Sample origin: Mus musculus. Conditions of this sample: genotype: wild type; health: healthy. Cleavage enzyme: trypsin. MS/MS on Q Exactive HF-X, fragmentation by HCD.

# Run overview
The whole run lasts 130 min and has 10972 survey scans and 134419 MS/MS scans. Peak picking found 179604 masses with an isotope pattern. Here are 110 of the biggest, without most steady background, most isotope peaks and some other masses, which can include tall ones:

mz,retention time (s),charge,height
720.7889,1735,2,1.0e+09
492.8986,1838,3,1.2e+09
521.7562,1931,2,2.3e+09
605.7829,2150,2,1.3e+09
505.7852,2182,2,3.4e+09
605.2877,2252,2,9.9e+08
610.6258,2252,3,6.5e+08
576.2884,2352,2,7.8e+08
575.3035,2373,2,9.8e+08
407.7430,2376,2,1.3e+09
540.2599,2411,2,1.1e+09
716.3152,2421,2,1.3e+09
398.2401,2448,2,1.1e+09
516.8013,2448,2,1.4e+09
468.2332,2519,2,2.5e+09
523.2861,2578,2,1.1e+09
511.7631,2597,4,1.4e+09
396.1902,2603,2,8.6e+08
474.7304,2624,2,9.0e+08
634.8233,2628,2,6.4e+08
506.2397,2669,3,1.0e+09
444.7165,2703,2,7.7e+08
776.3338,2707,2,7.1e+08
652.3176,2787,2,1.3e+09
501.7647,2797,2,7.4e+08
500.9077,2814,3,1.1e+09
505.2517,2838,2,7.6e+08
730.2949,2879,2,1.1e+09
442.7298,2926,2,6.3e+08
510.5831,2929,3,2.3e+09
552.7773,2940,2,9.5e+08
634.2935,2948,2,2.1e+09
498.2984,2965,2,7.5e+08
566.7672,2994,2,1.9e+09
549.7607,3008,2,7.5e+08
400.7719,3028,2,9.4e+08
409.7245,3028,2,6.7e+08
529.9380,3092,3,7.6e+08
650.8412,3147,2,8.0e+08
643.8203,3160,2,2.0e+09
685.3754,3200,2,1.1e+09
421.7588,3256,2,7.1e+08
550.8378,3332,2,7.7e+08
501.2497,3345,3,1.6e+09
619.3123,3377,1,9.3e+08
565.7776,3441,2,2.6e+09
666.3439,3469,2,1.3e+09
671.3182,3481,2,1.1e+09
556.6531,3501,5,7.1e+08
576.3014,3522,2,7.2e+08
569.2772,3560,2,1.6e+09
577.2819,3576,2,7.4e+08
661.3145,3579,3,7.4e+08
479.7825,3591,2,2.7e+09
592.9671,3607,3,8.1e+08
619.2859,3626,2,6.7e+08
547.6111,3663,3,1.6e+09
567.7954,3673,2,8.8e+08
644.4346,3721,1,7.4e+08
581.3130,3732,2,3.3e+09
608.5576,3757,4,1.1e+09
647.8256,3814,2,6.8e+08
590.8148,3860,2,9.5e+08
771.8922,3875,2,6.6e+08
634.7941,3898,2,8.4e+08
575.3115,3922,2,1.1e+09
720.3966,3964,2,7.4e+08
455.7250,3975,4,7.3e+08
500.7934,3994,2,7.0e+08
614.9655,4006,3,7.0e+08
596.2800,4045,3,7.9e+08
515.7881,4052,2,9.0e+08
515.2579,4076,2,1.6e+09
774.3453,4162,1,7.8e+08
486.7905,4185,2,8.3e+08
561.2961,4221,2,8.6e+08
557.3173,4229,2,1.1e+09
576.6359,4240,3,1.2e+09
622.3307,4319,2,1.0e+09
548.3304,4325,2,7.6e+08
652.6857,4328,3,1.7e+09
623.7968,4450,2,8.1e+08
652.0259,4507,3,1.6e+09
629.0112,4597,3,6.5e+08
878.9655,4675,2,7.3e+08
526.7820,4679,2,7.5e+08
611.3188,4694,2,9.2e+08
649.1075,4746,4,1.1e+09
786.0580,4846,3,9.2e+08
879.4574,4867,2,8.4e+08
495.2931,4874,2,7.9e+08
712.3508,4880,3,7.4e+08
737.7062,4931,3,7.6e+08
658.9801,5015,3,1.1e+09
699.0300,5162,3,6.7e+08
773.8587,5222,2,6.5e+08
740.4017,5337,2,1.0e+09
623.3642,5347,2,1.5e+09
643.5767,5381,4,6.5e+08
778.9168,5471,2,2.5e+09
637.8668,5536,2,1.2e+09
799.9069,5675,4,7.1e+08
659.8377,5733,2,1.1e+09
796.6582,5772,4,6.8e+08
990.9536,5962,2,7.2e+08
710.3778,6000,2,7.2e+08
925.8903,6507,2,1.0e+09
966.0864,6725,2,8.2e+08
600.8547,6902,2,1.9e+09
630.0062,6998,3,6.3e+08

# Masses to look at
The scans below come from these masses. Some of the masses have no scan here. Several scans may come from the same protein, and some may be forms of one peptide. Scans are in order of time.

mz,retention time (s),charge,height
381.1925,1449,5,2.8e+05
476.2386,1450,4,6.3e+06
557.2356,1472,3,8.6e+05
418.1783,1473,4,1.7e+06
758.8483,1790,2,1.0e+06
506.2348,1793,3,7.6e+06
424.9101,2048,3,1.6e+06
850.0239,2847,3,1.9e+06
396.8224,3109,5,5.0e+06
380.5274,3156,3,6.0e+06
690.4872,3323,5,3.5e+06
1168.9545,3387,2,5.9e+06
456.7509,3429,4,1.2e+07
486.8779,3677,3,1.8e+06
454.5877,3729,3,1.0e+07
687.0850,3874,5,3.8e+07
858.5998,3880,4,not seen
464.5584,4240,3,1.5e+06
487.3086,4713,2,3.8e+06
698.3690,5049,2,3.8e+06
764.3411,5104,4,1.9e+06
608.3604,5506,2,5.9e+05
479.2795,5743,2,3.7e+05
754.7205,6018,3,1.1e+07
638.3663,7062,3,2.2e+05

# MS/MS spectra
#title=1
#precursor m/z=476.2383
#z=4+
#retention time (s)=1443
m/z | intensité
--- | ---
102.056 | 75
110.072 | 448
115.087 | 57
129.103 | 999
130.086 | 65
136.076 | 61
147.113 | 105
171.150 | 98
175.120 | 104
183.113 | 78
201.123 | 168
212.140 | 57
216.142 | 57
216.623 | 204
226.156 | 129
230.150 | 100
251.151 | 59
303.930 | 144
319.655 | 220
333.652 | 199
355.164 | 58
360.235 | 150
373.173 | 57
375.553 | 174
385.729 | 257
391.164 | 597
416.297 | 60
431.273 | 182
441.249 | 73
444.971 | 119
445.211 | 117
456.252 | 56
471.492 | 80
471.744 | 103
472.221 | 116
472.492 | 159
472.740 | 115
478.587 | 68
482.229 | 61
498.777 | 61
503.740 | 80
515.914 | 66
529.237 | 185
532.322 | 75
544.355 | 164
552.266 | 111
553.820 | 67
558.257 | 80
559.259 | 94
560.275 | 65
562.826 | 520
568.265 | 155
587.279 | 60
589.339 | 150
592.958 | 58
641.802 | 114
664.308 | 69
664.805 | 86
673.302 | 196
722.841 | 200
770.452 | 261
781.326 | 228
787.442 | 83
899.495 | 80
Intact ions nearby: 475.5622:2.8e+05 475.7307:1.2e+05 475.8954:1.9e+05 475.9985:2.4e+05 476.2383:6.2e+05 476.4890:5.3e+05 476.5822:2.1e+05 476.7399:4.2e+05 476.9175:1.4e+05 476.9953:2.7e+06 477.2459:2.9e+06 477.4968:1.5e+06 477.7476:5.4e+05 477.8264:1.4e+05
Peaks accounted for: 175.12 y1 +R; 360.24 y3 +GK; 431.27 y4 +A; 216.14 y4++; 532.32 y5 +T; 589.34 y6 +G; 787.44 y8 +PT; 673.30 y12++; 722.84 y13++ +V; 482.23 y13+++; 230.15 b2 +TK; 558.26 b9++; 664.31 y12-H2O++; 664.81 y12-NH3++; 212.14 b2-H2O; 471.74 parent-H2O++++; 102.06 imm(E); 110.07 imm(H)
Top candidate: TKEVVC(+57.02)THC(+57.02)PTGTAGKR
Chance of being right: 98%
Other contenders: none close
From: Laminin subunit gamma-1 (Lamc1, P02468)

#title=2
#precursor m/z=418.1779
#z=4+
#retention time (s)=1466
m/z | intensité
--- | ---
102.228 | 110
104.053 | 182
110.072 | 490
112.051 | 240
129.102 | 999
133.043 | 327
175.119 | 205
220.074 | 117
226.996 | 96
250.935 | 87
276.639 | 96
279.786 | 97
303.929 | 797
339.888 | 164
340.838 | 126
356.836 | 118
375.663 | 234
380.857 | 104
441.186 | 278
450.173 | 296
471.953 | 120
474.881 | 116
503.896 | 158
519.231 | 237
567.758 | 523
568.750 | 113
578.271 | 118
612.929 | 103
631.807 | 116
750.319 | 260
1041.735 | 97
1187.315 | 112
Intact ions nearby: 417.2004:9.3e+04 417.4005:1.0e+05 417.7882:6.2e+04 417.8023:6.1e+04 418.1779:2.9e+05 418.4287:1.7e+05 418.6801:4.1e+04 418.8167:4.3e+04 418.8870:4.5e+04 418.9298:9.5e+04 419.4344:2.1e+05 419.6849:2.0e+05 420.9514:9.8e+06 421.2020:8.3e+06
Peaks accounted for: 175.12 y1 +R; 450.17 y3 +C(+57.02)D; 578.27 y4 +K; 750.32 y6 +GD; 375.66 y6++; 441.19 y7++ +M; 519.23 y9++ +GV; 567.76 y10++ +P; 631.81 y11++ +K; 474.88 y12+++ +C(+57.02); 503.90 y13+++ +S; 133.04 a1; 220.07 a2; 104.05 imm(M)
Top candidate: C(+57.02)SC(+57.02)KPGVMGDKC(+57.02)DR
Chance of being right: 99%
Other contenders: none close
From: Laminin subunit gamma-1 (Lamc1, P02468)

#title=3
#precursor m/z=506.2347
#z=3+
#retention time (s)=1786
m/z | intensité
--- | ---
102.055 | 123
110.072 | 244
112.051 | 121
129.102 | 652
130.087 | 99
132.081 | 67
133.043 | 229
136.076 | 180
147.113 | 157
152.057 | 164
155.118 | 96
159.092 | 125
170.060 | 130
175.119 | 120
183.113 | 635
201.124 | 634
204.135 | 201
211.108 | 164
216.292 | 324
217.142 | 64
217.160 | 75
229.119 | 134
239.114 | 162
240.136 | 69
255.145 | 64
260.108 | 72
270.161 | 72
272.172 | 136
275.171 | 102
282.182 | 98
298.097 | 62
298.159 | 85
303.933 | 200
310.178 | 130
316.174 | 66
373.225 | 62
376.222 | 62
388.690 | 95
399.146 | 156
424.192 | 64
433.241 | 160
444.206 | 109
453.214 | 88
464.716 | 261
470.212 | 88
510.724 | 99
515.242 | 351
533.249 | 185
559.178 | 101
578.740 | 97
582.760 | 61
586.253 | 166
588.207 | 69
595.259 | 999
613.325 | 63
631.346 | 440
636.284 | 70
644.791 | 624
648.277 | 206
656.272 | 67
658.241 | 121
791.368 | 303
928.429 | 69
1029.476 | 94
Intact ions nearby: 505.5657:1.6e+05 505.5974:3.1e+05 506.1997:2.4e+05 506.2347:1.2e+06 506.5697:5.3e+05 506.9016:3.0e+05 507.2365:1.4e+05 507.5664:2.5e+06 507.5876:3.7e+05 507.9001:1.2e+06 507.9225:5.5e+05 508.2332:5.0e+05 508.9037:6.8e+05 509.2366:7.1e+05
Peaks accounted for: 147.11 y1 +K; 204.14 y2 +G; 275.17 y3 +A; 376.22 y4 +T; 433.24 y5 +G; 631.35 y7 +PT; 316.17 y7++; 791.37 y8 +C(+57.02); 928.43 y9 +H; 464.72 y9++; 1029.48 y10 +T; 515.24 y10++; 595.26 y11++ +C(+57.02); 644.79 y12++ +V; 229.12 b2 +EV; 129.10 y1-H2O; 130.09 y1-NH3; 613.33 y7-H2O; 586.25 y11-H2O++; 636.28 y12-NH3++; 211.11 b2-H2O; 310.18 b3-H2O; 470.21 b4-H2O; 648.28 b12-H2O++; 102.06 a1; 201.12 a2; 239.11 int(TH); 260.11 int(VC(+57.02)); 298.10 int(HC(+57.02)); 399.15 int(C(+57.02)TH); 559.18 int(C(+57.02)THC(+57.02)); 110.07 imm(H); 133.04 imm(C(cam))
Top candidate: EVVC(+57.02)THC(+57.02)PTGTAGK
Chance of being right: 99%
Other contenders: none close
From: Laminin subunit gamma-1 (Lamc1, P02468)

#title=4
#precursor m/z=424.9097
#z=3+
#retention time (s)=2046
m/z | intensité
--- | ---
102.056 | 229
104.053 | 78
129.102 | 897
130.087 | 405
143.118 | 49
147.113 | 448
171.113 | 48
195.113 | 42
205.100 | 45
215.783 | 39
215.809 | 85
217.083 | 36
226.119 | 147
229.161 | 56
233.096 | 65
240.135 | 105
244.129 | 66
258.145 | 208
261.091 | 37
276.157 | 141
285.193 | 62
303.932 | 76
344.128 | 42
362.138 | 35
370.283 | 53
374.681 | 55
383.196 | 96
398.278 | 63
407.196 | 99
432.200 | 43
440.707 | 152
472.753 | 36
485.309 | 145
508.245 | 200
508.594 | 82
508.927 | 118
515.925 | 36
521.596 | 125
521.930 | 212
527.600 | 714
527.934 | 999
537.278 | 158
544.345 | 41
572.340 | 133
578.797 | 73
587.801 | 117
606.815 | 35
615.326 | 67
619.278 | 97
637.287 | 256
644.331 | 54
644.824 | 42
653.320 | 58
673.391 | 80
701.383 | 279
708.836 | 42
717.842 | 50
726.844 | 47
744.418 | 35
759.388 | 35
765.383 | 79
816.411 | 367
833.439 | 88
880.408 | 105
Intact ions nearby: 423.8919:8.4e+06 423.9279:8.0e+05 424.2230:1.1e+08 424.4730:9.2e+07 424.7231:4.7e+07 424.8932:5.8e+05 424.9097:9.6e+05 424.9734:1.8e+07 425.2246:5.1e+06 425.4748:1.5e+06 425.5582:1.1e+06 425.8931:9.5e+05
Peaks accounted for: none made
Top candidate: unidentified

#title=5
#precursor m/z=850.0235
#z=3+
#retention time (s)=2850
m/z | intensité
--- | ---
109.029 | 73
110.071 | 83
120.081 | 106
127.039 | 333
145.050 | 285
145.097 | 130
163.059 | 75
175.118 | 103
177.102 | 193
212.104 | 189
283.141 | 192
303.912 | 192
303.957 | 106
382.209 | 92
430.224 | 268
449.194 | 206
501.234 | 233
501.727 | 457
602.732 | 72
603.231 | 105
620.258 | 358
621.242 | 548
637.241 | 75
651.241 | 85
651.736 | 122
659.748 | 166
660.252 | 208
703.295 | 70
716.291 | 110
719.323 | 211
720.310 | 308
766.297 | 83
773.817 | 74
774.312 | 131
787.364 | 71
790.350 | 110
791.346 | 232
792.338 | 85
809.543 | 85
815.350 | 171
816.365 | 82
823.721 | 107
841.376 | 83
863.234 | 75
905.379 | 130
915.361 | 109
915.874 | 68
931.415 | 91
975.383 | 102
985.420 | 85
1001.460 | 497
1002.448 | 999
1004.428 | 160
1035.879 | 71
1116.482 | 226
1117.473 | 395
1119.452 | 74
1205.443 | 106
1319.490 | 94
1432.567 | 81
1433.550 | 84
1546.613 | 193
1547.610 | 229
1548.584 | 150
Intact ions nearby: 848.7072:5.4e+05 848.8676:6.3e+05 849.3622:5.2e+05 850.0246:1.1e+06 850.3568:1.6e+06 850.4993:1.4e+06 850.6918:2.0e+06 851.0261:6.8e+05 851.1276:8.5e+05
Peaks accounted for: 175.12 y1 +R; 449.19 y3 +C(+57.02)N; 621.24 y5 +GN(+0.98); 720.31 y6 +V; 791.35 y7 +A; 905.38 y8 +N; 1002.45 y9 +P; 501.73 y9++; 1117.47 y10 +D; 430.22 b3 +LC(+57.02)R; 815.35 b6 +PC(+57.02)Q; 975.38 b7 +C(+57.02); 602.73 b9++ +ND; 659.75 b10++ +N; 716.29 b11++ +I; 1546.61 b12 +D; 773.82 b12++; 703.30 y6-NH3; 774.31 y7-NH3; 985.42 y9-NH3; 651.24 b10-NH3++; 212.10 int(PN); 283.14 int(PNA); 382.21 int(PNAV); 603.23 b9++ isotope; 660.25 b10++ isotope; 1547.61 b12 isotope
Top candidate: LC(+57.02)RPC(+57.02)QC(+57.02)NDNIDPNAVGN(+0.98)C(+57.02)NR
Chance of being right: 45%
Other contenders: LC(+57.02)RPC(+57.02)QC(+57.02)NDN(+0.98)IDPNAVGNC(+57.02)NR (prob. 20%); LC(+57.02)RPC(+57.02)QC(+57.02)N(+0.98)DNIDPNAVGNC(+57.02)NR (prob. 20%); LC(+57.02)RPC(+57.02)QC(+57.02)NDNIDPN(+0.98)AVGNC(+57.02)NR (prob. 5%)
From: Laminin subunit gamma-1 (Lamc1, P02468)

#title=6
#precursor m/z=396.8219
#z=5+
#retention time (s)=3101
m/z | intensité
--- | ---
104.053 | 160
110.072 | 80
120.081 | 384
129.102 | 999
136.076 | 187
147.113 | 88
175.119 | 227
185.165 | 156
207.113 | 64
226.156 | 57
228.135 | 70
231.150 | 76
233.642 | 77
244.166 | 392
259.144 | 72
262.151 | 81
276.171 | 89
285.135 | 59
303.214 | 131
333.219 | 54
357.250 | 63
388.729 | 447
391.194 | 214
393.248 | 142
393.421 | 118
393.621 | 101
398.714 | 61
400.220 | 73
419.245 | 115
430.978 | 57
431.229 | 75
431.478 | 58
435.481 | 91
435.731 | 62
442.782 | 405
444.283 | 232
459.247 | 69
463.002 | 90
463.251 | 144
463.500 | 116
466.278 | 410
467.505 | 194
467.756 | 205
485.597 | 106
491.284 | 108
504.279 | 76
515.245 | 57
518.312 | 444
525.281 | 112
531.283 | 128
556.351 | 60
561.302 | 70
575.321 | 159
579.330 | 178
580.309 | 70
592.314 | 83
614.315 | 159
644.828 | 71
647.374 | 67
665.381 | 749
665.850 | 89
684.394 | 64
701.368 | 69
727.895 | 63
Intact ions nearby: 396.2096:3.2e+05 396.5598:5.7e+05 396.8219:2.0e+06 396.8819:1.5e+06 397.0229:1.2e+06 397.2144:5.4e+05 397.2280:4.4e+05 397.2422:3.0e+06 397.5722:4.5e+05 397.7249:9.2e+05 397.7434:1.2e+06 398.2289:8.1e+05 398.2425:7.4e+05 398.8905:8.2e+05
Peaks accounted for: 175.12 y1 +R; 303.21 y2 +K; 466.28 y3 +Y; 233.64 y3++; 727.90 y12++; 485.60 y12+++; 531.28 y13+++ +H; 580.31 y14+++ +F; 592.31 b10++; 665.85 b11++ +F; 701.37 b12++ +A; 393.42 parent-NH3^5; 110.07 imm(H); 120.08 imm(F); 136.08 imm(Y); 393.62 parent-NH3^5 isotope
Top candidate: LKFHTSRPESFAIYKR
Chance of being right: 99%
Other contenders: none close
From: Laminin subunit gamma-1 (Lamc1, P02468) (or a close relative)
Probably co-isolated: VKGDVDMSLPK/3 at m/z 396.88, with 147.11 y1; 244.17 y2; 357.25 y3; 400.22 b4; 444.28 y4; 575.32 y5; 614.32 b6

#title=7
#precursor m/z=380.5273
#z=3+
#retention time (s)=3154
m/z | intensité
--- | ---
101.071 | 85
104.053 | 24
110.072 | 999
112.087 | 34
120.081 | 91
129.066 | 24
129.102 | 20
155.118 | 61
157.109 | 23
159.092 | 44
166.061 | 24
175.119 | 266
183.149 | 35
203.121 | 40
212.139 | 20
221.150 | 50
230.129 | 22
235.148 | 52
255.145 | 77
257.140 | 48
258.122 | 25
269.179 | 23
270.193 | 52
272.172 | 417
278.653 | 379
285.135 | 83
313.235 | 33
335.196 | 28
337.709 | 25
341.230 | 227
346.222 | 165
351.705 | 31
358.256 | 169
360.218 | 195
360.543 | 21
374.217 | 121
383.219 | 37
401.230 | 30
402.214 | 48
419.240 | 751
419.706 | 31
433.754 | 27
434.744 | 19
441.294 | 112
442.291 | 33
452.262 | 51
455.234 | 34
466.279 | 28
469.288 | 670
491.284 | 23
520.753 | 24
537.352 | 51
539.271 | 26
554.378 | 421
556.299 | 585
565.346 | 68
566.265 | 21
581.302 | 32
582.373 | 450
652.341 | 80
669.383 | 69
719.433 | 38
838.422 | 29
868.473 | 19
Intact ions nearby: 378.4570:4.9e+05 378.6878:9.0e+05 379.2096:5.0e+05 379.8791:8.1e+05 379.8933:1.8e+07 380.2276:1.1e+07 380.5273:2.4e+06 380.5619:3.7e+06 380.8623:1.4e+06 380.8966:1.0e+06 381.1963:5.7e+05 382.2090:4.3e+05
Peaks accounted for: 175.12 y1 +R; 272.17 y2 +P; 419.24 y3 +F; 556.30 y4 +H; 278.65 y4++; 669.38 y5 +L; 335.20 y5++; 157.11 y1-H2O; 255.15 y2-NH3; 401.23 y3-H2O; 402.21 y3-NH3; 539.27 y4-NH3; 257.14 int(HF-CO); 285.14 int(HF); 104.05 imm(M); 110.07 imm(H); 112.09 imm(R-NH3); 120.08 imm(F); 159.09 imm(W)
Top candidate: HWM(+15.99)LHFPR
Chance of being right: 90%
Other contenders: none close
From: Transmembrane protein 168 (Tmem168, Q91VX9)

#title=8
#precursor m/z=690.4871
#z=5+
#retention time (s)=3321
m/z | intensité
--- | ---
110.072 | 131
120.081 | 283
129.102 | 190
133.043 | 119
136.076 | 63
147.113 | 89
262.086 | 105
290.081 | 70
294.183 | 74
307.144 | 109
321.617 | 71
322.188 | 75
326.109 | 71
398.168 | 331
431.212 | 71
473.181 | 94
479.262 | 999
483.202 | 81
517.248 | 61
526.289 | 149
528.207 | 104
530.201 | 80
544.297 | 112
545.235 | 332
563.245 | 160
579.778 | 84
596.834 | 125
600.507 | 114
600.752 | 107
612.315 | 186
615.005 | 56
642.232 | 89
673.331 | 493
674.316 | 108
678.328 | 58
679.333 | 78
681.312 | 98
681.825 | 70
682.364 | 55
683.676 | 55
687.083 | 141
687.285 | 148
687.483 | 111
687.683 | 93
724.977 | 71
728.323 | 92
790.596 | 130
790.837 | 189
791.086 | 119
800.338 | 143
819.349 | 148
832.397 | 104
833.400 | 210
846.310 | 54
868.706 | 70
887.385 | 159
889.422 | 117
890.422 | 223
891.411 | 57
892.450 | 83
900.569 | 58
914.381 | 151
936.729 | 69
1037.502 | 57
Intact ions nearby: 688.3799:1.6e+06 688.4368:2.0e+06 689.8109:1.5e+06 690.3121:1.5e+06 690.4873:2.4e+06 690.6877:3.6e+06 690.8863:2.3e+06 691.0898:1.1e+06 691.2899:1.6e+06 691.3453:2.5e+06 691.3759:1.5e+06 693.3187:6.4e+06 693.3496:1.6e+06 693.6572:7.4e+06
Peaks accounted for: 147.11 y1 +K; 307.14 y2 +C(+57.02); 892.45 y8; 579.78 y10++ +HE; 728.32 y12++ +C(+57.02)H; 914.38 y15++ +PC(+57.02)D; 724.98 y18+++ +GC(+57.02)K; 800.34 y20+++ +PE; 819.35 y21+++ +G; 887.39 y23+++ +GF; 290.08 b2 +C(+57.02)E; 642.23 b5 +TNH; 321.62 b5++; 846.31 b7 +FG; 129.10 y1-H2O; 133.04 a1; 262.09 a2; 687.08 parent-NH3^5; 110.07 imm(H); 120.08 imm(F); 687.29 parent-NH3^5 isotope; 687.48 parent-NH3^5 2nd isotope; 687.68 parent-NH3^5 3rd isotope
Top candidate: C(+57.02)ETNHFGFGPEGC(+57.02)KPC(+57.02)DC(+57.02)HHEGSLSLQC(+57.02)K
Chance of being right: 90%
Other contenders: none close
From: Laminin subunit gamma-1 (Lamc1, P02468)

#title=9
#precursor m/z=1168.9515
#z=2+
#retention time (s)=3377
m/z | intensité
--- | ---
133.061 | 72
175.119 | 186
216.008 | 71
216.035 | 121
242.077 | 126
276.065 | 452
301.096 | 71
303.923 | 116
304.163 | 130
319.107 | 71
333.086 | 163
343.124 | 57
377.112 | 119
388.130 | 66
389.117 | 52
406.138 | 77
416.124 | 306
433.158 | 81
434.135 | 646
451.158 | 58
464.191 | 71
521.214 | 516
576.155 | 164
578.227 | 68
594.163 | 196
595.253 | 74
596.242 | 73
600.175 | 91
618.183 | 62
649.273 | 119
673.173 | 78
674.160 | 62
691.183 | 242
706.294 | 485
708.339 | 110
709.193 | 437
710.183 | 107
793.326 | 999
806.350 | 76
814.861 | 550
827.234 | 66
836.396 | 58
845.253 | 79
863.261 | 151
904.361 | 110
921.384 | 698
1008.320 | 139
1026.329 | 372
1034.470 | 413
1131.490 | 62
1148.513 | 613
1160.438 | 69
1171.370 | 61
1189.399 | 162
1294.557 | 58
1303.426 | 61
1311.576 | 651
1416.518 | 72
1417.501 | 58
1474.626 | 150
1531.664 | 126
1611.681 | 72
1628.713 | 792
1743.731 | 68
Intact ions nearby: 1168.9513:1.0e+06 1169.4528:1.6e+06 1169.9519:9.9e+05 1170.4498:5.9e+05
Peaks accounted for: 175.12 y1 +R; 304.16 y2 +E; 464.19 y3 +C(+57.02); 521.21 y4 +G; 649.27 y5 +Q; 706.29 y6 +G; 793.33 y7 +S; 921.38 y8 +Q; 1034.47 y9 +L; 1148.51 y10 +N; 1311.58 y11 +Y; 1474.63 y12 +Y; 1531.66 y13 +G; 1628.71 y14 +P; 814.86 y14++; 1743.73 y15 +D; 276.07 b2 +DC(+57.02); 333.09 b3 +G; 434.14 b4 +T; 594.16 b5 +C(+57.02); 709.19 b6 +D; 863.26 b8 +PG; 1026.33 b9 +Y; 1189.40 b10 +Y; 1303.43 b11 +N; 1416.52 b12 +L; 904.36 y8-NH3; 1131.49 y10-NH3; 1294.56 y11-NH3; 1611.68 y14-NH3; 806.35 y14-NH3++; 416.12 b4-H2O; 576.16 b5-H2O; 691.18 b6-H2O; 845.25 b8-H2O; 1008.32 b9-H2O; 406.14 a4; 1160.44 parent-NH3++; 301.10 int(C(+57.02)GT-H2O); 319.11 int(C(+57.02)GT); 377.11 int(TC(+57.02)D); 595.25 int(PGYYN); 708.34 int(PGYYNL)
Top candidate: DC(+57.02)GTC(+57.02)DPGYYNLQSGQGC(+57.02)ER
Chance of being right: 99%
Other contenders: none close
From: Laminin subunit gamma-1 (Lamc1, P02468)

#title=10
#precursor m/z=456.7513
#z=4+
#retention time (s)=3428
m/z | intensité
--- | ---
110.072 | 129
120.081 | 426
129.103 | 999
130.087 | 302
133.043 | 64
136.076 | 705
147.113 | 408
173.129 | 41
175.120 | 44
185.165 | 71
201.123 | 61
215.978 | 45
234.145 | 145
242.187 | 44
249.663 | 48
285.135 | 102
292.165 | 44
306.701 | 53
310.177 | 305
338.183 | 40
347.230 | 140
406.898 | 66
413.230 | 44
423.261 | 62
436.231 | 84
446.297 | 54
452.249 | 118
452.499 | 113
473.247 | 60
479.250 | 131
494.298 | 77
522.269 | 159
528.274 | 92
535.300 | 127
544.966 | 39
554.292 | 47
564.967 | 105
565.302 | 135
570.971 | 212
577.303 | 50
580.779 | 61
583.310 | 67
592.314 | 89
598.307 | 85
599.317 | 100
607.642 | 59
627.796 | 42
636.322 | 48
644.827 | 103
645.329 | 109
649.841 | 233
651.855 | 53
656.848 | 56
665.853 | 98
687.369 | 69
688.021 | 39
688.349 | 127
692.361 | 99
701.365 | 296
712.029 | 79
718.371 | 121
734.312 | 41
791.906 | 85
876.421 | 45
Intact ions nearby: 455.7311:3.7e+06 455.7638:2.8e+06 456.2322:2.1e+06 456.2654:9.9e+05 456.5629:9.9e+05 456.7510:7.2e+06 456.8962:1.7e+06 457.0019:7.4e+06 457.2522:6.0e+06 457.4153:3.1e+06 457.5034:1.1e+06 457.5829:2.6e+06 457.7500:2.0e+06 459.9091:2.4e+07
Against scan 6, this peptide measures about 156.10 Da lighter. Recurring here: scan 6's b10++, b11++ and b12++. Shifted by that mass, divided by the ion's charge: scan 6's y2 to 147.11 (y1 here), y3 to 310.18 (y2 here), y12++ to 649.84 (y11++ here), y13+++ to 479.25 (y12+++ here), y14+++ to 528.27 (y13+++ here).
Peaks accounted for: 147.11 y1 +K; 310.18 y2 +Y; 423.26 y3 +I; 494.30 y4 +A; 599.32 y10++; 649.84 y11++ +T; 718.37 y12++ +H; 479.25 y12+++; 791.91 y13++ +F; 528.27 y13+++; 570.97 y14+++ +K; 242.19 b2 +LK; 592.31 b10++; 665.85 b11++ +F; 701.37 b12++ +A; 129.10 y1-H2O; 130.09 y1-NH3; 292.17 y2-H2O; 583.31 b10-H2O++; 656.85 b11-H2O++; 692.36 b12-H2O++; 452.25 parent-H2O++++; 452.50 parent-NH3++++; 285.14 int(FH); 413.23 int(KFH); 645.33 int(PESFAI); 110.07 imm(H); 120.08 imm(F); 136.08 imm(Y)
Top candidate: LKFHTSRPESFAIYK
Chance of being right: 99%
Other contenders: none close
From: Laminin subunit gamma-1 (Lamc1, P02468) (or a close relative)

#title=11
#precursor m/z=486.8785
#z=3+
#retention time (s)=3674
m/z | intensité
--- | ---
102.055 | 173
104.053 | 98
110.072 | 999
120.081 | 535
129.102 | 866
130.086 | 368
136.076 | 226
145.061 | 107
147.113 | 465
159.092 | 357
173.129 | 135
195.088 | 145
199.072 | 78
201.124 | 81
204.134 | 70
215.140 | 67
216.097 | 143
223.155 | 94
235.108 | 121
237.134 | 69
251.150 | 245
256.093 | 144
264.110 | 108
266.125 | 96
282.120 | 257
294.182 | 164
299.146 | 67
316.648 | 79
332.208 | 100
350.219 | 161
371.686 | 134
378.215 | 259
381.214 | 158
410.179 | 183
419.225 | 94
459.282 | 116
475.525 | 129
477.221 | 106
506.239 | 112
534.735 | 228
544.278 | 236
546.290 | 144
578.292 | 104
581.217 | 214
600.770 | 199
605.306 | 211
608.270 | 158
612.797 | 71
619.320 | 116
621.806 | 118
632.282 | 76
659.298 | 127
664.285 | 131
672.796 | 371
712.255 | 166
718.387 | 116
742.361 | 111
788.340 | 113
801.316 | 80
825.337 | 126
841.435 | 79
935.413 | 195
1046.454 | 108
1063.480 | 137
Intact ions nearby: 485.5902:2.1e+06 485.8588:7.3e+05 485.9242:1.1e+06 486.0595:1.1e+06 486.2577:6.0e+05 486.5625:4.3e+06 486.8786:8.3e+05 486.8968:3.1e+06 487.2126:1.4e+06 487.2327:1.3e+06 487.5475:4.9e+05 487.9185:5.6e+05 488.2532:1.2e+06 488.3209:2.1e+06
Peaks accounted for: 147.11 y1 +K; 581.22 y4 +C(+57.02)NC(+57.02); 712.26 y5 +M; 825.34 y6 +L; 477.22 y7++ +K; 534.74 y8++ +D; 608.27 y9++ +F; 672.80 y10++ +E; 129.10 y1-H2O; 130.09 y1-NH3; 664.29 y10-NH3++; 216.10 a2; 102.06 imm(E); 104.05 imm(M); 120.08 imm(F)
Top candidate: NEFDKLMC(+57.02)NC(+57.02)K
Chance of being right: 99%
Other contenders: none close
From: Laminin subunit gamma-1 (Lamc1, P02468)

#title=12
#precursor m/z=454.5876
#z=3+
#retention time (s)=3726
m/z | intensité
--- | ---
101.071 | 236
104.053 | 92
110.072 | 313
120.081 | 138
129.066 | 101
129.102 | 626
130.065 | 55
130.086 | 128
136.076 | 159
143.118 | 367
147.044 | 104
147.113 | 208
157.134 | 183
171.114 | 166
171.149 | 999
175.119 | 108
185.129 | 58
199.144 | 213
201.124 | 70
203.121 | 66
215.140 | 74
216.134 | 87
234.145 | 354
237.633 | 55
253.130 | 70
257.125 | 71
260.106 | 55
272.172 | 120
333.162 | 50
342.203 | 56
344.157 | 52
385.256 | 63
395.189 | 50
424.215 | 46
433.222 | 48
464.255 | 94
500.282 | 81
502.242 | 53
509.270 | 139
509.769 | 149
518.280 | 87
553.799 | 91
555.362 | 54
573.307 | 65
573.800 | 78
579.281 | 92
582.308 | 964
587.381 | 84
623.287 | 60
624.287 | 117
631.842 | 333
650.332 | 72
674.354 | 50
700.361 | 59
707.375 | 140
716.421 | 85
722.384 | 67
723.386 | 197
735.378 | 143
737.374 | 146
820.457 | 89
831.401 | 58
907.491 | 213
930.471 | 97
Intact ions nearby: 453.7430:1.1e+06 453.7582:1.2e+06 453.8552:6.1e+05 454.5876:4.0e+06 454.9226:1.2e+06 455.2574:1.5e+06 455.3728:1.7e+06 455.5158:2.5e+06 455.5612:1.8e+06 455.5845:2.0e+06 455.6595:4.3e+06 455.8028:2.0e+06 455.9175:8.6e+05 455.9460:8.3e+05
Peaks accounted for: 147.11 y1 +K; 234.15 y2 +S; 464.26 y4 +MV; 579.28 y5 +D; 707.38 y6 +K; 820.46 y7 +L; 907.49 y8 +S; 518.28 y9++ +Q; 553.80 y10++ +A; 582.31 y11++ +G; 631.84 y12++ +V; 199.14 b2 +VV; 129.10 y1-H2O; 130.09 y1-NH3; 216.13 y2-H2O; 509.27 y9-H2O++; 509.77 y9-NH3++; 573.31 y11-H2O++; 573.80 y11-NH3++; 171.15 a2; 129.07 int(GA); 201.12 int(SL); 257.13 int(GAQ); 344.16 int(GAQS); 101.07 imm(Q); 104.05 imm(M)
Top candidate: VVGAQSLKDMVSK
Chance of being right: 99%
Other contenders: none close
From: 6-phosphogluconate dehydrogenase, decarboxylating (Pgd, Q9DCD0)

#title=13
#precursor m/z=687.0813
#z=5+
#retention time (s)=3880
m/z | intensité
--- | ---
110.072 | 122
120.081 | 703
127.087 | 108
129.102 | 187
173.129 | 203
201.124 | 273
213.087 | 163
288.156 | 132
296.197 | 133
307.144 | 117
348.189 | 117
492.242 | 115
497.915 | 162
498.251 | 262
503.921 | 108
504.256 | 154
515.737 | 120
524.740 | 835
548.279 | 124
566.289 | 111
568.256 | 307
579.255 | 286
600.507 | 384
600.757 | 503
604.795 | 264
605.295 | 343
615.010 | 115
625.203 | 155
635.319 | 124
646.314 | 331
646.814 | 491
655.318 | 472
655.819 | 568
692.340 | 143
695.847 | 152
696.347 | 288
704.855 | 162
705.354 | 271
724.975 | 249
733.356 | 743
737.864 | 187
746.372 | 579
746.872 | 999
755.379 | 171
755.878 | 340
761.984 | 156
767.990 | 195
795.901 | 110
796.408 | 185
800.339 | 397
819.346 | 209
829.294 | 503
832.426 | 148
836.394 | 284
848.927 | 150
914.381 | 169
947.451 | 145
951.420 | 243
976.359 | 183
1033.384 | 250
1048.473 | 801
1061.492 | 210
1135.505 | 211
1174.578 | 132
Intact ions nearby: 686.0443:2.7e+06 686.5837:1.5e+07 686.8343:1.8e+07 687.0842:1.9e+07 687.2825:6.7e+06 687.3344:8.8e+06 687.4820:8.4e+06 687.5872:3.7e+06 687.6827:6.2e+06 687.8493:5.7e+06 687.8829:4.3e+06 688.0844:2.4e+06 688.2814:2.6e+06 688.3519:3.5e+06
Peaks accounted for: 307.14 y2 +C(+57.02)K; 635.32 y5 +SLQ; 914.38 y15++; 724.98 y18+++ +GC(+57.02)K; 767.99 y19+++ +E; 800.34 y20+++ +P; 819.35 y21+++ +G; 625.20 b5; 829.29 b7 +FG; 976.36 b8 +F; 1033.38 b9 +G; 129.10 y1-H2O; 110.07 imm(H); 120.08 imm(F)
Top candidate: C(+39.99)ETNHFGFGPEGC(+57.02)KPC(+57.02)DC(+57.02)HHEGSLSLQC(+57.02)K
Chance of being right: 35%
Other contenders: none close
From: Laminin subunit gamma-1 (Lamc1, P02468), if the peptide is right

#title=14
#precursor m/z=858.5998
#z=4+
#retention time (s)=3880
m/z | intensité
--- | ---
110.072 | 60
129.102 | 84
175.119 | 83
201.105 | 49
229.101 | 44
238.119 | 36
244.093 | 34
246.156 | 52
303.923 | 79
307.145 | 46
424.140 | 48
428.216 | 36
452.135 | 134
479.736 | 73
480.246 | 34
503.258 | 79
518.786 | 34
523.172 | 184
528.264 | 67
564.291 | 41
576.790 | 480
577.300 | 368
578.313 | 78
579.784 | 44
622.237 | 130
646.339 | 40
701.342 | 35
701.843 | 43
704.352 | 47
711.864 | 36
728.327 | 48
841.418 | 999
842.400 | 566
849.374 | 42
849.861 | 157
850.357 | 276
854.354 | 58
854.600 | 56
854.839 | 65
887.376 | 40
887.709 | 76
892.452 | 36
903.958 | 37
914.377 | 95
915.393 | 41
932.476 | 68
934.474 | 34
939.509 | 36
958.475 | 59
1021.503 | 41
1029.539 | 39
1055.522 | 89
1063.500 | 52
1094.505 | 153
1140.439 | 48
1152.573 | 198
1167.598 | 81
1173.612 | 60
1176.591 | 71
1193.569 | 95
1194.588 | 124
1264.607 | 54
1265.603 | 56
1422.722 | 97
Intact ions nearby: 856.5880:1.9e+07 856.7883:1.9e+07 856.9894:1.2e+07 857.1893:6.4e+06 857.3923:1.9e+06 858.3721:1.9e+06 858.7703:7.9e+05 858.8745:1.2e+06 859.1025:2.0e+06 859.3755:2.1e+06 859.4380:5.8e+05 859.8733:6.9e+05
Peaks accounted for: 307.15 y2 +C(+57.02)K; 892.45 y8; 1021.50 y9 +E; 579.78 y10++ +H; 728.33 y12++ +C(+57.02)H; 914.38 y15++ +PC(+57.02)D; 887.38 y23+++; 129.10 y1-H2O; 854.35 parent-NH3++++; 110.07 imm(H); 854.60 parent-NH3++++ isotope; 887.71 y23+++ isotope
Top candidate: C(+57.02)ETN(-17.03)HFGFGPEGC(+57.02)KPC(+57.02)DC(+57.02)HHEGSLSLQC(+57.02)K
Chance of being right: 30%
Other contenders: none close
From: Laminin subunit gamma-1 (Lamc1, P02468), if the peptide is right

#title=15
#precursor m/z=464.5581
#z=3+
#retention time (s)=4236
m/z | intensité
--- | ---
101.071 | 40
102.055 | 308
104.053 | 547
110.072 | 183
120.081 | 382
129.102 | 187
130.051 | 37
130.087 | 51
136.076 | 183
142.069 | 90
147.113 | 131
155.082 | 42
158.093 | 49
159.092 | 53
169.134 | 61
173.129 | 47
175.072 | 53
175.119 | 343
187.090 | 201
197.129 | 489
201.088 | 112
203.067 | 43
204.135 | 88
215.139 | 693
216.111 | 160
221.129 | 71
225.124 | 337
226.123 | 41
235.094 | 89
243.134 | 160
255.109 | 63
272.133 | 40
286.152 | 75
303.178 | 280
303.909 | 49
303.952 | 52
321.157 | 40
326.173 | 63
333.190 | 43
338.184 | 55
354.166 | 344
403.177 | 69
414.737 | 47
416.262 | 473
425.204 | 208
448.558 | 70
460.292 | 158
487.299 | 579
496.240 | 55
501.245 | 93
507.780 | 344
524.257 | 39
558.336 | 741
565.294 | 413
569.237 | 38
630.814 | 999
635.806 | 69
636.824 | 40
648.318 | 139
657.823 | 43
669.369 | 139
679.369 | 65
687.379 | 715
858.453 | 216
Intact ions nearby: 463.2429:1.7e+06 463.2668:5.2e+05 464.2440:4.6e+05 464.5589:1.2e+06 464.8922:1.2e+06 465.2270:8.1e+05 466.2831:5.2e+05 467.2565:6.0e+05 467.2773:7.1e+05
Peaks accounted for: 175.12 y1 +R; 338.18 y2 +Y; 501.25 y3 +Y; 648.32 y4 +F; 858.45 y6 +PI; 507.78 y7++ +R; 565.29 y8++ +D; 630.81 y9++ +M; 158.09 y1-NH3; 321.16 y2-NH3; 235.09 a2; 403.18 int(MDR); 104.05 imm(M); 120.08 imm(F); 136.08 imm(Y)
Top candidate: MMDRPIFYYR
Chance of being right: 99%
Other contenders: none close
From: N-acetylgalactosamine-6-sulfatase (Galns, Q571E4)

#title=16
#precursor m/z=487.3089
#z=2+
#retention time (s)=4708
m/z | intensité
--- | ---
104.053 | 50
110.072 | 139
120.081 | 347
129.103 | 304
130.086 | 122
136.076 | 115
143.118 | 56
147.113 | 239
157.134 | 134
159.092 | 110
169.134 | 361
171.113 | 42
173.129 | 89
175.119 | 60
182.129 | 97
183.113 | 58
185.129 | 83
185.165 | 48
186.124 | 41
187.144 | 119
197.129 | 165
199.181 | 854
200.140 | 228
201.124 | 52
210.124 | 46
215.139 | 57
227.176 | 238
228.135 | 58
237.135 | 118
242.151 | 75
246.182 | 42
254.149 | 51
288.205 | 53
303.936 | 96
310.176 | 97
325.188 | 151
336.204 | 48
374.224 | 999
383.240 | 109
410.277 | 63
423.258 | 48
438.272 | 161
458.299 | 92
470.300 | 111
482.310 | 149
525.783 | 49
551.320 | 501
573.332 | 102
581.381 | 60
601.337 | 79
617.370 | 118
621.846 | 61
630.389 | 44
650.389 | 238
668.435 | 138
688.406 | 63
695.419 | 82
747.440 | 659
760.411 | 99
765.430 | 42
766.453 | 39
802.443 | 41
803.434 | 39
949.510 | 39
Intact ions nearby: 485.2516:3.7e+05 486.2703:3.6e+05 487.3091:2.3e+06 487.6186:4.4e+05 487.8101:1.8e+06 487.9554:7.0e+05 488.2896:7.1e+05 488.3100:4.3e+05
Peaks accounted for: 147.11 y1 +K; 310.18 y2 +Y; 423.26 y3 +L; 551.32 y5 +GA; 650.39 y6 +V; 747.44 y7 +P; 374.22 y7++; 227.18 b2 +LL; 129.10 y1-H2O; 130.09 y1-NH3; 199.18 a2; 157.13 int(AL-CO); 169.13 int(PV-CO); 185.13 int(AL); 197.13 int(PV); 228.14 int(VGA); 242.15 int(GAL); 254.15 int(PVG); 325.19 int(PVGA); 438.27 int(PVGAL); 601.34 int(PVGALY); 136.08 imm(Y)
Top candidate: LLPVGALYK
Chance of being right: 99%
Other contenders: none close
From: 6-pyruvoyl tetrahydrobiopterin synthase (Pts, Q9R1Z7)

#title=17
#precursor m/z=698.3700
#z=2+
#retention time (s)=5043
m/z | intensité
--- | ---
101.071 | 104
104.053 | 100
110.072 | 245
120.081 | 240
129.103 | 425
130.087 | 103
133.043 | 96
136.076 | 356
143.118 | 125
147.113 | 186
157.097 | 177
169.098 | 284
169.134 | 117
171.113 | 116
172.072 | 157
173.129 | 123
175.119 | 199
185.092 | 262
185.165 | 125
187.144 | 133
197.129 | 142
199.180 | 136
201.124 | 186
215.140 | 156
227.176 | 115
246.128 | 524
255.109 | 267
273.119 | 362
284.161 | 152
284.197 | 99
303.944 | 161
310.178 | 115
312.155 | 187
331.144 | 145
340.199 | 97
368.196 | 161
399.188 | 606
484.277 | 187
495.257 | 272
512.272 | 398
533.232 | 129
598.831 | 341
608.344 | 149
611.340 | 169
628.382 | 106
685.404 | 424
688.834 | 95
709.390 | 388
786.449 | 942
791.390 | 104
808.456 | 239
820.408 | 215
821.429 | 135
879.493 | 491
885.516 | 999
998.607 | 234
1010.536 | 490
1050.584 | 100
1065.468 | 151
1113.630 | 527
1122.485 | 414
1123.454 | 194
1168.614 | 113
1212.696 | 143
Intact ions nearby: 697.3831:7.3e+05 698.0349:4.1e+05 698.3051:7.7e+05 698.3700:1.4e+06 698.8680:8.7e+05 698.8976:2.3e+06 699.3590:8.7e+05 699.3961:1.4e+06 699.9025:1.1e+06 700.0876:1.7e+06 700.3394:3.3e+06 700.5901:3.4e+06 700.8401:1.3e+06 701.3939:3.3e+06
Peaks accounted for: 147.11 y1 +K; 310.18 y2 +Y; 495.26 y4 +GQ; 608.34 y5 +L; 709.39 y6 +T; 808.46 y7 +V; 879.49 y8 +A; 1010.54 y9 +M; 172.07 b2 +GN; 273.12 b3 +T; 129.10 y1-H2O; 130.09 y1-NH3; 255.11 b3-H2O; 368.20 b4-H2O; 101.07 imm(Q); 104.05 imm(M); 136.08 imm(Y)
Top candidate: GNTLMAVTLGQYK
Chance of being right: 99%
Other contenders: none close
From: N-acetylgalactosamine-6-sulfatase (Galns, Q571E4)

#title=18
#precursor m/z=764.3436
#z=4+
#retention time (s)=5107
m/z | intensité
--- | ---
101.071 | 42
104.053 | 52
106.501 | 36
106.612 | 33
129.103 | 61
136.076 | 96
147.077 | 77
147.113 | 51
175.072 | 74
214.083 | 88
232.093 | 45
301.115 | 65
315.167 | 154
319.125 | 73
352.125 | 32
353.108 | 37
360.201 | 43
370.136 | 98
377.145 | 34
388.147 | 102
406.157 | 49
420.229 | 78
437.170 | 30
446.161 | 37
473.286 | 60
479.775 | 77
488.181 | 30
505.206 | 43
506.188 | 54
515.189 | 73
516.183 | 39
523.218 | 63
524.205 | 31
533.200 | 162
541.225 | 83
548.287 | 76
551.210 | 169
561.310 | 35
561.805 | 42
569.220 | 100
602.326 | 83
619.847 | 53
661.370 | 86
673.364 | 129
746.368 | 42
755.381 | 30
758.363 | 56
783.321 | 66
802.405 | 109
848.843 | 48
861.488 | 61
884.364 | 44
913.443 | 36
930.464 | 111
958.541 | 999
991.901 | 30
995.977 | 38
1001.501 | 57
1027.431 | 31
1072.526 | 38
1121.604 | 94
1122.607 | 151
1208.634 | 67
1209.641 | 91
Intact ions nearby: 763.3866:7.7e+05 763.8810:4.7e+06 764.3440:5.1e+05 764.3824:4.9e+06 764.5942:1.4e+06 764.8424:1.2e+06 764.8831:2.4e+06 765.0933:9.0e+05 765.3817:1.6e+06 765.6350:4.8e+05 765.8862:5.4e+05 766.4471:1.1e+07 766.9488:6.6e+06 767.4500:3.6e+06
Peaks accounted for: 360.20 y3 +NAR; 473.29 y4 +L; 602.33 y5 +E; 673.36 y6 +A; 802.41 y7 +E; 930.46 y8 +Q; 1001.50 y9 +A; 1072.53 y10 +A; 129.10 b2++ +KK; 783.32 b14++; 848.84 b15++ +M; 884.36 b16++ +A; 991.90 b18++ +SQ; 1027.43 b19++ +A; 913.44 y8-NH3; 101.07 imm(Q); 104.05 imm(M)
Top candidate: KKQDDADQDMMMAGMASQAAQEAELNAR
Chance of being right: 90%
Other contenders: none close
From: a variant or close relative of Laminin subunit gamma-1 (Lamc1, P02468)
Probably co-isolated: SSGSSYPSLLQC(+57.02)LK/2 at m/z 763.88, with 147.11 y1; 175.07 b2; 232.09 b3; 319.13 b4; 406.16 b5; 420.23 y3; 548.29 y4; 569.22 b6; 661.37 y5; 861.49 y7; 958.54 y8; 1121.60 y9; 1208.63 y10

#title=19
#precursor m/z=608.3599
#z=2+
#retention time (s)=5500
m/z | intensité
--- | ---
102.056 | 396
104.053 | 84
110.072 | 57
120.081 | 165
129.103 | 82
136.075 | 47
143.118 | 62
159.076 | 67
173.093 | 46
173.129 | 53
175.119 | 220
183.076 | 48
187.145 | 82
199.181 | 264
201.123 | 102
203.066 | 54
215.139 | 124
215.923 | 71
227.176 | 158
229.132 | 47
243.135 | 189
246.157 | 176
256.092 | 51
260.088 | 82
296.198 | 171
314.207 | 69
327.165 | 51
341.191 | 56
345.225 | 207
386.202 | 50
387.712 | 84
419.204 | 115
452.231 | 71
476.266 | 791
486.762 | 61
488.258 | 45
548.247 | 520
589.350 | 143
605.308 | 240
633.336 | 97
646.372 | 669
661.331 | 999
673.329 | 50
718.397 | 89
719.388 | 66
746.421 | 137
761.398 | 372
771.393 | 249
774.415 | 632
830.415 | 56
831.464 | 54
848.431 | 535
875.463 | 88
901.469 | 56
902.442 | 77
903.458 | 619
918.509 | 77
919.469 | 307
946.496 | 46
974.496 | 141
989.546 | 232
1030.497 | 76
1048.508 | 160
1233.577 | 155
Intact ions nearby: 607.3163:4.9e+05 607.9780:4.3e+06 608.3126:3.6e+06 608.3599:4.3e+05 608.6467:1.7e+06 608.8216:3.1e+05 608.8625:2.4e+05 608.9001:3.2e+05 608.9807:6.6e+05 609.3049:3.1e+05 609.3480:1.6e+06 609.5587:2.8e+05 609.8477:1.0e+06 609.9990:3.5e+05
Peaks accounted for: 175.12 y1 +R; 605.31 y5; 718.40 y6 +I; 918.51 y8 +SL; 989.55 y9 +A; 227.18 b2 +LI; 486.76 y9-NH3++; 199.18 a2; 104.05 imm(M)
Top candidate: LIASLIPMTTR
Chance of being right: 90%
Other contenders: none close
From: Transmembrane channel-like protein 5 (Tmc5, Q32NZ6)
Probably co-isolated: RFDEILEASDGIMVAR/3 at m/z 607.98, with 246.16 y2; 345.23 y3; 419.20 b3; 476.27 y4; 548.25 b4; 589.35 y5; 646.37 y6; 661.33 b5; 761.40 y7; 774.42 b6; 848.43 y8; 903.46 b7; 919.47 y9; 974.50 b8; 1048.51 y10; 1233.58 b11

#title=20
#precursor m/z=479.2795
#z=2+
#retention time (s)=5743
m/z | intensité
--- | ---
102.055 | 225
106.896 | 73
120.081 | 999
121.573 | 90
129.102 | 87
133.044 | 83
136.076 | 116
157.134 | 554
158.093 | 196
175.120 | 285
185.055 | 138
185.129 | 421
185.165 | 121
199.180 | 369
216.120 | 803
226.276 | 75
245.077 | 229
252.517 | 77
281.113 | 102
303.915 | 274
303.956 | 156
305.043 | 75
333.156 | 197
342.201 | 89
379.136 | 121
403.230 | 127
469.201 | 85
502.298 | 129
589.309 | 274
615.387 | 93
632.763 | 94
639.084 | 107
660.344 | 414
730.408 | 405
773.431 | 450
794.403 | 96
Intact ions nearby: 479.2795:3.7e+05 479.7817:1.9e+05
Peaks accounted for: 175.12 y1 +R; 403.23 y3 +LD; 589.31 y4 +W; 660.34 y5 +A; 773.43 y6 +L; 185.13 b2 +AL; 158.09 y1-NH3; 157.13 a2
Top candidate: ALLAWLDR
Chance of being right: 99%
Other contenders: none close
From: Connector enhancer of kinase suppressor of ras 3 (Cnksr3, Q8BMA3)

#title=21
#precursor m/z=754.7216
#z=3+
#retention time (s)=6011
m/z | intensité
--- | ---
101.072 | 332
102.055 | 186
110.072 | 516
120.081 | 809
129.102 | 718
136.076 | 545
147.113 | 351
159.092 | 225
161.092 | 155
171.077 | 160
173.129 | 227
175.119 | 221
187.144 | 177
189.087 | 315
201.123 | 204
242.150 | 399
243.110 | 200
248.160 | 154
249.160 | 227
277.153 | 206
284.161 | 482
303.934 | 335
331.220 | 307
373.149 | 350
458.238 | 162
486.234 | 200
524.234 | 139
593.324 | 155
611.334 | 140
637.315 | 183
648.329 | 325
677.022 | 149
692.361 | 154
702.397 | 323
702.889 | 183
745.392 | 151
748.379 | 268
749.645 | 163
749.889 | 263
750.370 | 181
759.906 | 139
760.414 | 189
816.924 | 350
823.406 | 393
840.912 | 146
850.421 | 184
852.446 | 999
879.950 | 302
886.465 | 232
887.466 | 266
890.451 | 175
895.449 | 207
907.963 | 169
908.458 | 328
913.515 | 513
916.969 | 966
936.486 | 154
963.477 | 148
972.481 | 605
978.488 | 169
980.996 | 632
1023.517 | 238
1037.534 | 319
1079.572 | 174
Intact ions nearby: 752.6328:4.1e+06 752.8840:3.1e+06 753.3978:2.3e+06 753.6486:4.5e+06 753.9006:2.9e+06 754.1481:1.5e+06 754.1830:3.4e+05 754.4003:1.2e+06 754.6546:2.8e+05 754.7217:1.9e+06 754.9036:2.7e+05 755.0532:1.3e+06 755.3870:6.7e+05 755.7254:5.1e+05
Peaks accounted for: 175.12 y1 +R; 331.22 y2 +R; 702.40 y11++; 759.91 y12++ +D; 816.92 y13++ +N; 852.45 y14++ +A; 916.97 y15++ +E; 981.00 y16++ +Q; 1037.53 y17++ +L; 189.09 b2 +ST; 907.96 y15-H2O++; 908.46 y15-NH3++; 171.08 b2-H2O; 284.16 b3-H2O; 161.09 a2; 101.07 imm(Q); 102.06 imm(E); 120.08 imm(F); 760.41 y12++ isotope
Top candidate: STLQEANDILNNLKDFDRR
Chance of being right: 99%
Other contenders: none close
From: Laminin subunit gamma-1 (Lamc1, P02468)

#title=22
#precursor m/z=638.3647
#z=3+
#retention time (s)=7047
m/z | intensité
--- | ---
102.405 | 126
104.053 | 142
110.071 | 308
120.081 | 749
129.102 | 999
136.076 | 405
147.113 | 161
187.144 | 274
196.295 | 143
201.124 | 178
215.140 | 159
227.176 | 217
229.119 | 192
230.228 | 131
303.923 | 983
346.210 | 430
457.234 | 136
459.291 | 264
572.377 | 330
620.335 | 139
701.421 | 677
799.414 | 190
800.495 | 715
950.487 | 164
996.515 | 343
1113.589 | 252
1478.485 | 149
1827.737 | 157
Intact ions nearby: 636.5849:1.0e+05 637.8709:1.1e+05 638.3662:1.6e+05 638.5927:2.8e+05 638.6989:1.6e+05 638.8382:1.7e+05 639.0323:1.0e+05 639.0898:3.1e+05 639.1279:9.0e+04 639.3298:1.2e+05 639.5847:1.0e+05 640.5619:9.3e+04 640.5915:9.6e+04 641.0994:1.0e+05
Peaks accounted for: 147.11 y1 +K; 346.21 y4 +GAA; 459.29 y5 +I; 572.38 y6 +L; 701.42 y7 +E; 800.50 y8 +V; 1113.59 b10; 129.10 y1-H2O; 201.12 y2-NH3; 996.52 b9-H2O; 187.14 int(LT-CO); 215.14 int(LT); 227.18 int(LI); 229.12 int(VE); 120.08 imm(F)
Top candidate: KPPNEFLTSVVELIGAAK
Chance of being right: 90%
Other contenders: none close
From: Connector enhancer of kinase suppressor of ras 3 (Cnksr3, Q8BMA3)

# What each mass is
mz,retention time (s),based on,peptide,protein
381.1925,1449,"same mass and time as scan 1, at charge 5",TKEVVC(+57.02)THC(+57.02)PTGTAGKR,Lamc1
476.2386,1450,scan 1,TKEVVC(+57.02)THC(+57.02)PTGTAGKR,Lamc1
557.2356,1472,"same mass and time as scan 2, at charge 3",C(+57.02)SC(+57.02)KPGVMGDKC(+57.02)DR,Lamc1
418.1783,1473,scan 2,C(+57.02)SC(+57.02)KPGVMGDKC(+57.02)DR,Lamc1
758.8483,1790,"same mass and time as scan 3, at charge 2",EVVC(+57.02)THC(+57.02)PTGTAGK,Lamc1
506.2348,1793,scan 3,EVVC(+57.02)THC(+57.02)PTGTAGK,Lamc1
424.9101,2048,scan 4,unknown,-
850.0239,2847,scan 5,LC(+57.02)RPC(+57.02)QC(+57.02)NDNIDPNAVGN(+0.98)C(+57.02)NR (site uncertain),Lamc1
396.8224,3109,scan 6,LKFHTSRPESFAIYKR,Lamc1 (or a close relative)
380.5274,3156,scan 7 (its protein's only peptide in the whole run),HWM(+15.99)LHFPR,Tmem168 (rests on one peptide)
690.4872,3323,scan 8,C(+57.02)ETNHFGFGPEGC(+57.02)KPC(+57.02)DC(+57.02)HHEGSLSLQC(+57.02)K,Lamc1
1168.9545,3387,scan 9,DC(+57.02)GTC(+57.02)DPGYYNLQSGQGC(+57.02)ER,Lamc1
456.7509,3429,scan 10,LKFHTSRPESFAIYK,Lamc1 (or a close relative)
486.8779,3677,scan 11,NEFDKLMC(+57.02)NC(+57.02)K,Lamc1
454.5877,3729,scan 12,VVGAQSLKDMVSK,Pgd
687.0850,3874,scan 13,C(+39.99)ETNHFGFGPEGC(+57.02)KPC(+57.02)DC(+57.02)HHEGSLSLQC(+57.02)K (only a guess),"Lamc1, if the peptide is right"
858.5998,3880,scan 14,C(+57.02)ETN(-17.03)HFGFGPEGC(+57.02)KPC(+57.02)DC(+57.02)HHEGSLSLQC(+57.02)K (only a guess),"Lamc1, if the peptide is right"
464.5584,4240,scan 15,MMDRPIFYYR,Galns
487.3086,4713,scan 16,LLPVGALYK,Pts
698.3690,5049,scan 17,GNTLMAVTLGQYK,Galns
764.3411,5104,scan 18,KKQDDADQDMMMAGMASQAAQEAELNAR,a variant or close relative of Lamc1
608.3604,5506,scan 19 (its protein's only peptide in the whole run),LIASLIPMTTR,Tmc5 (rests on one peptide)
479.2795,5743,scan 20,ALLAWLDR,Cnksr3
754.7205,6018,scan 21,STLQEANDILNNLKDFDRR,Lamc1
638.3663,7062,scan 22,KPPNEFLTSVVELIGAAK,Cnksr3

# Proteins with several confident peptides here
- Scans 1, 2, 3, 5, 6, 8, 9, 10, 11, 18 and 21: 11 peptides of Laminin subunit gamma-1 (Lamc1, P02468) or of its close relatives. Scans 13 and 14 may belong here too.
- Scans 15 and 17: 2 peptides of N-acetylgalactosamine-6-sulfatase (Galns, Q571E4). These scans cover residues 375-397 of its 520 residues.
- Scans 20 and 22: 2 peptides of Connector enhancer of kinase suppressor of ras 3 (Cnksr3, Q8BMA3). These scans cover residues 115-140 of its 555 residues.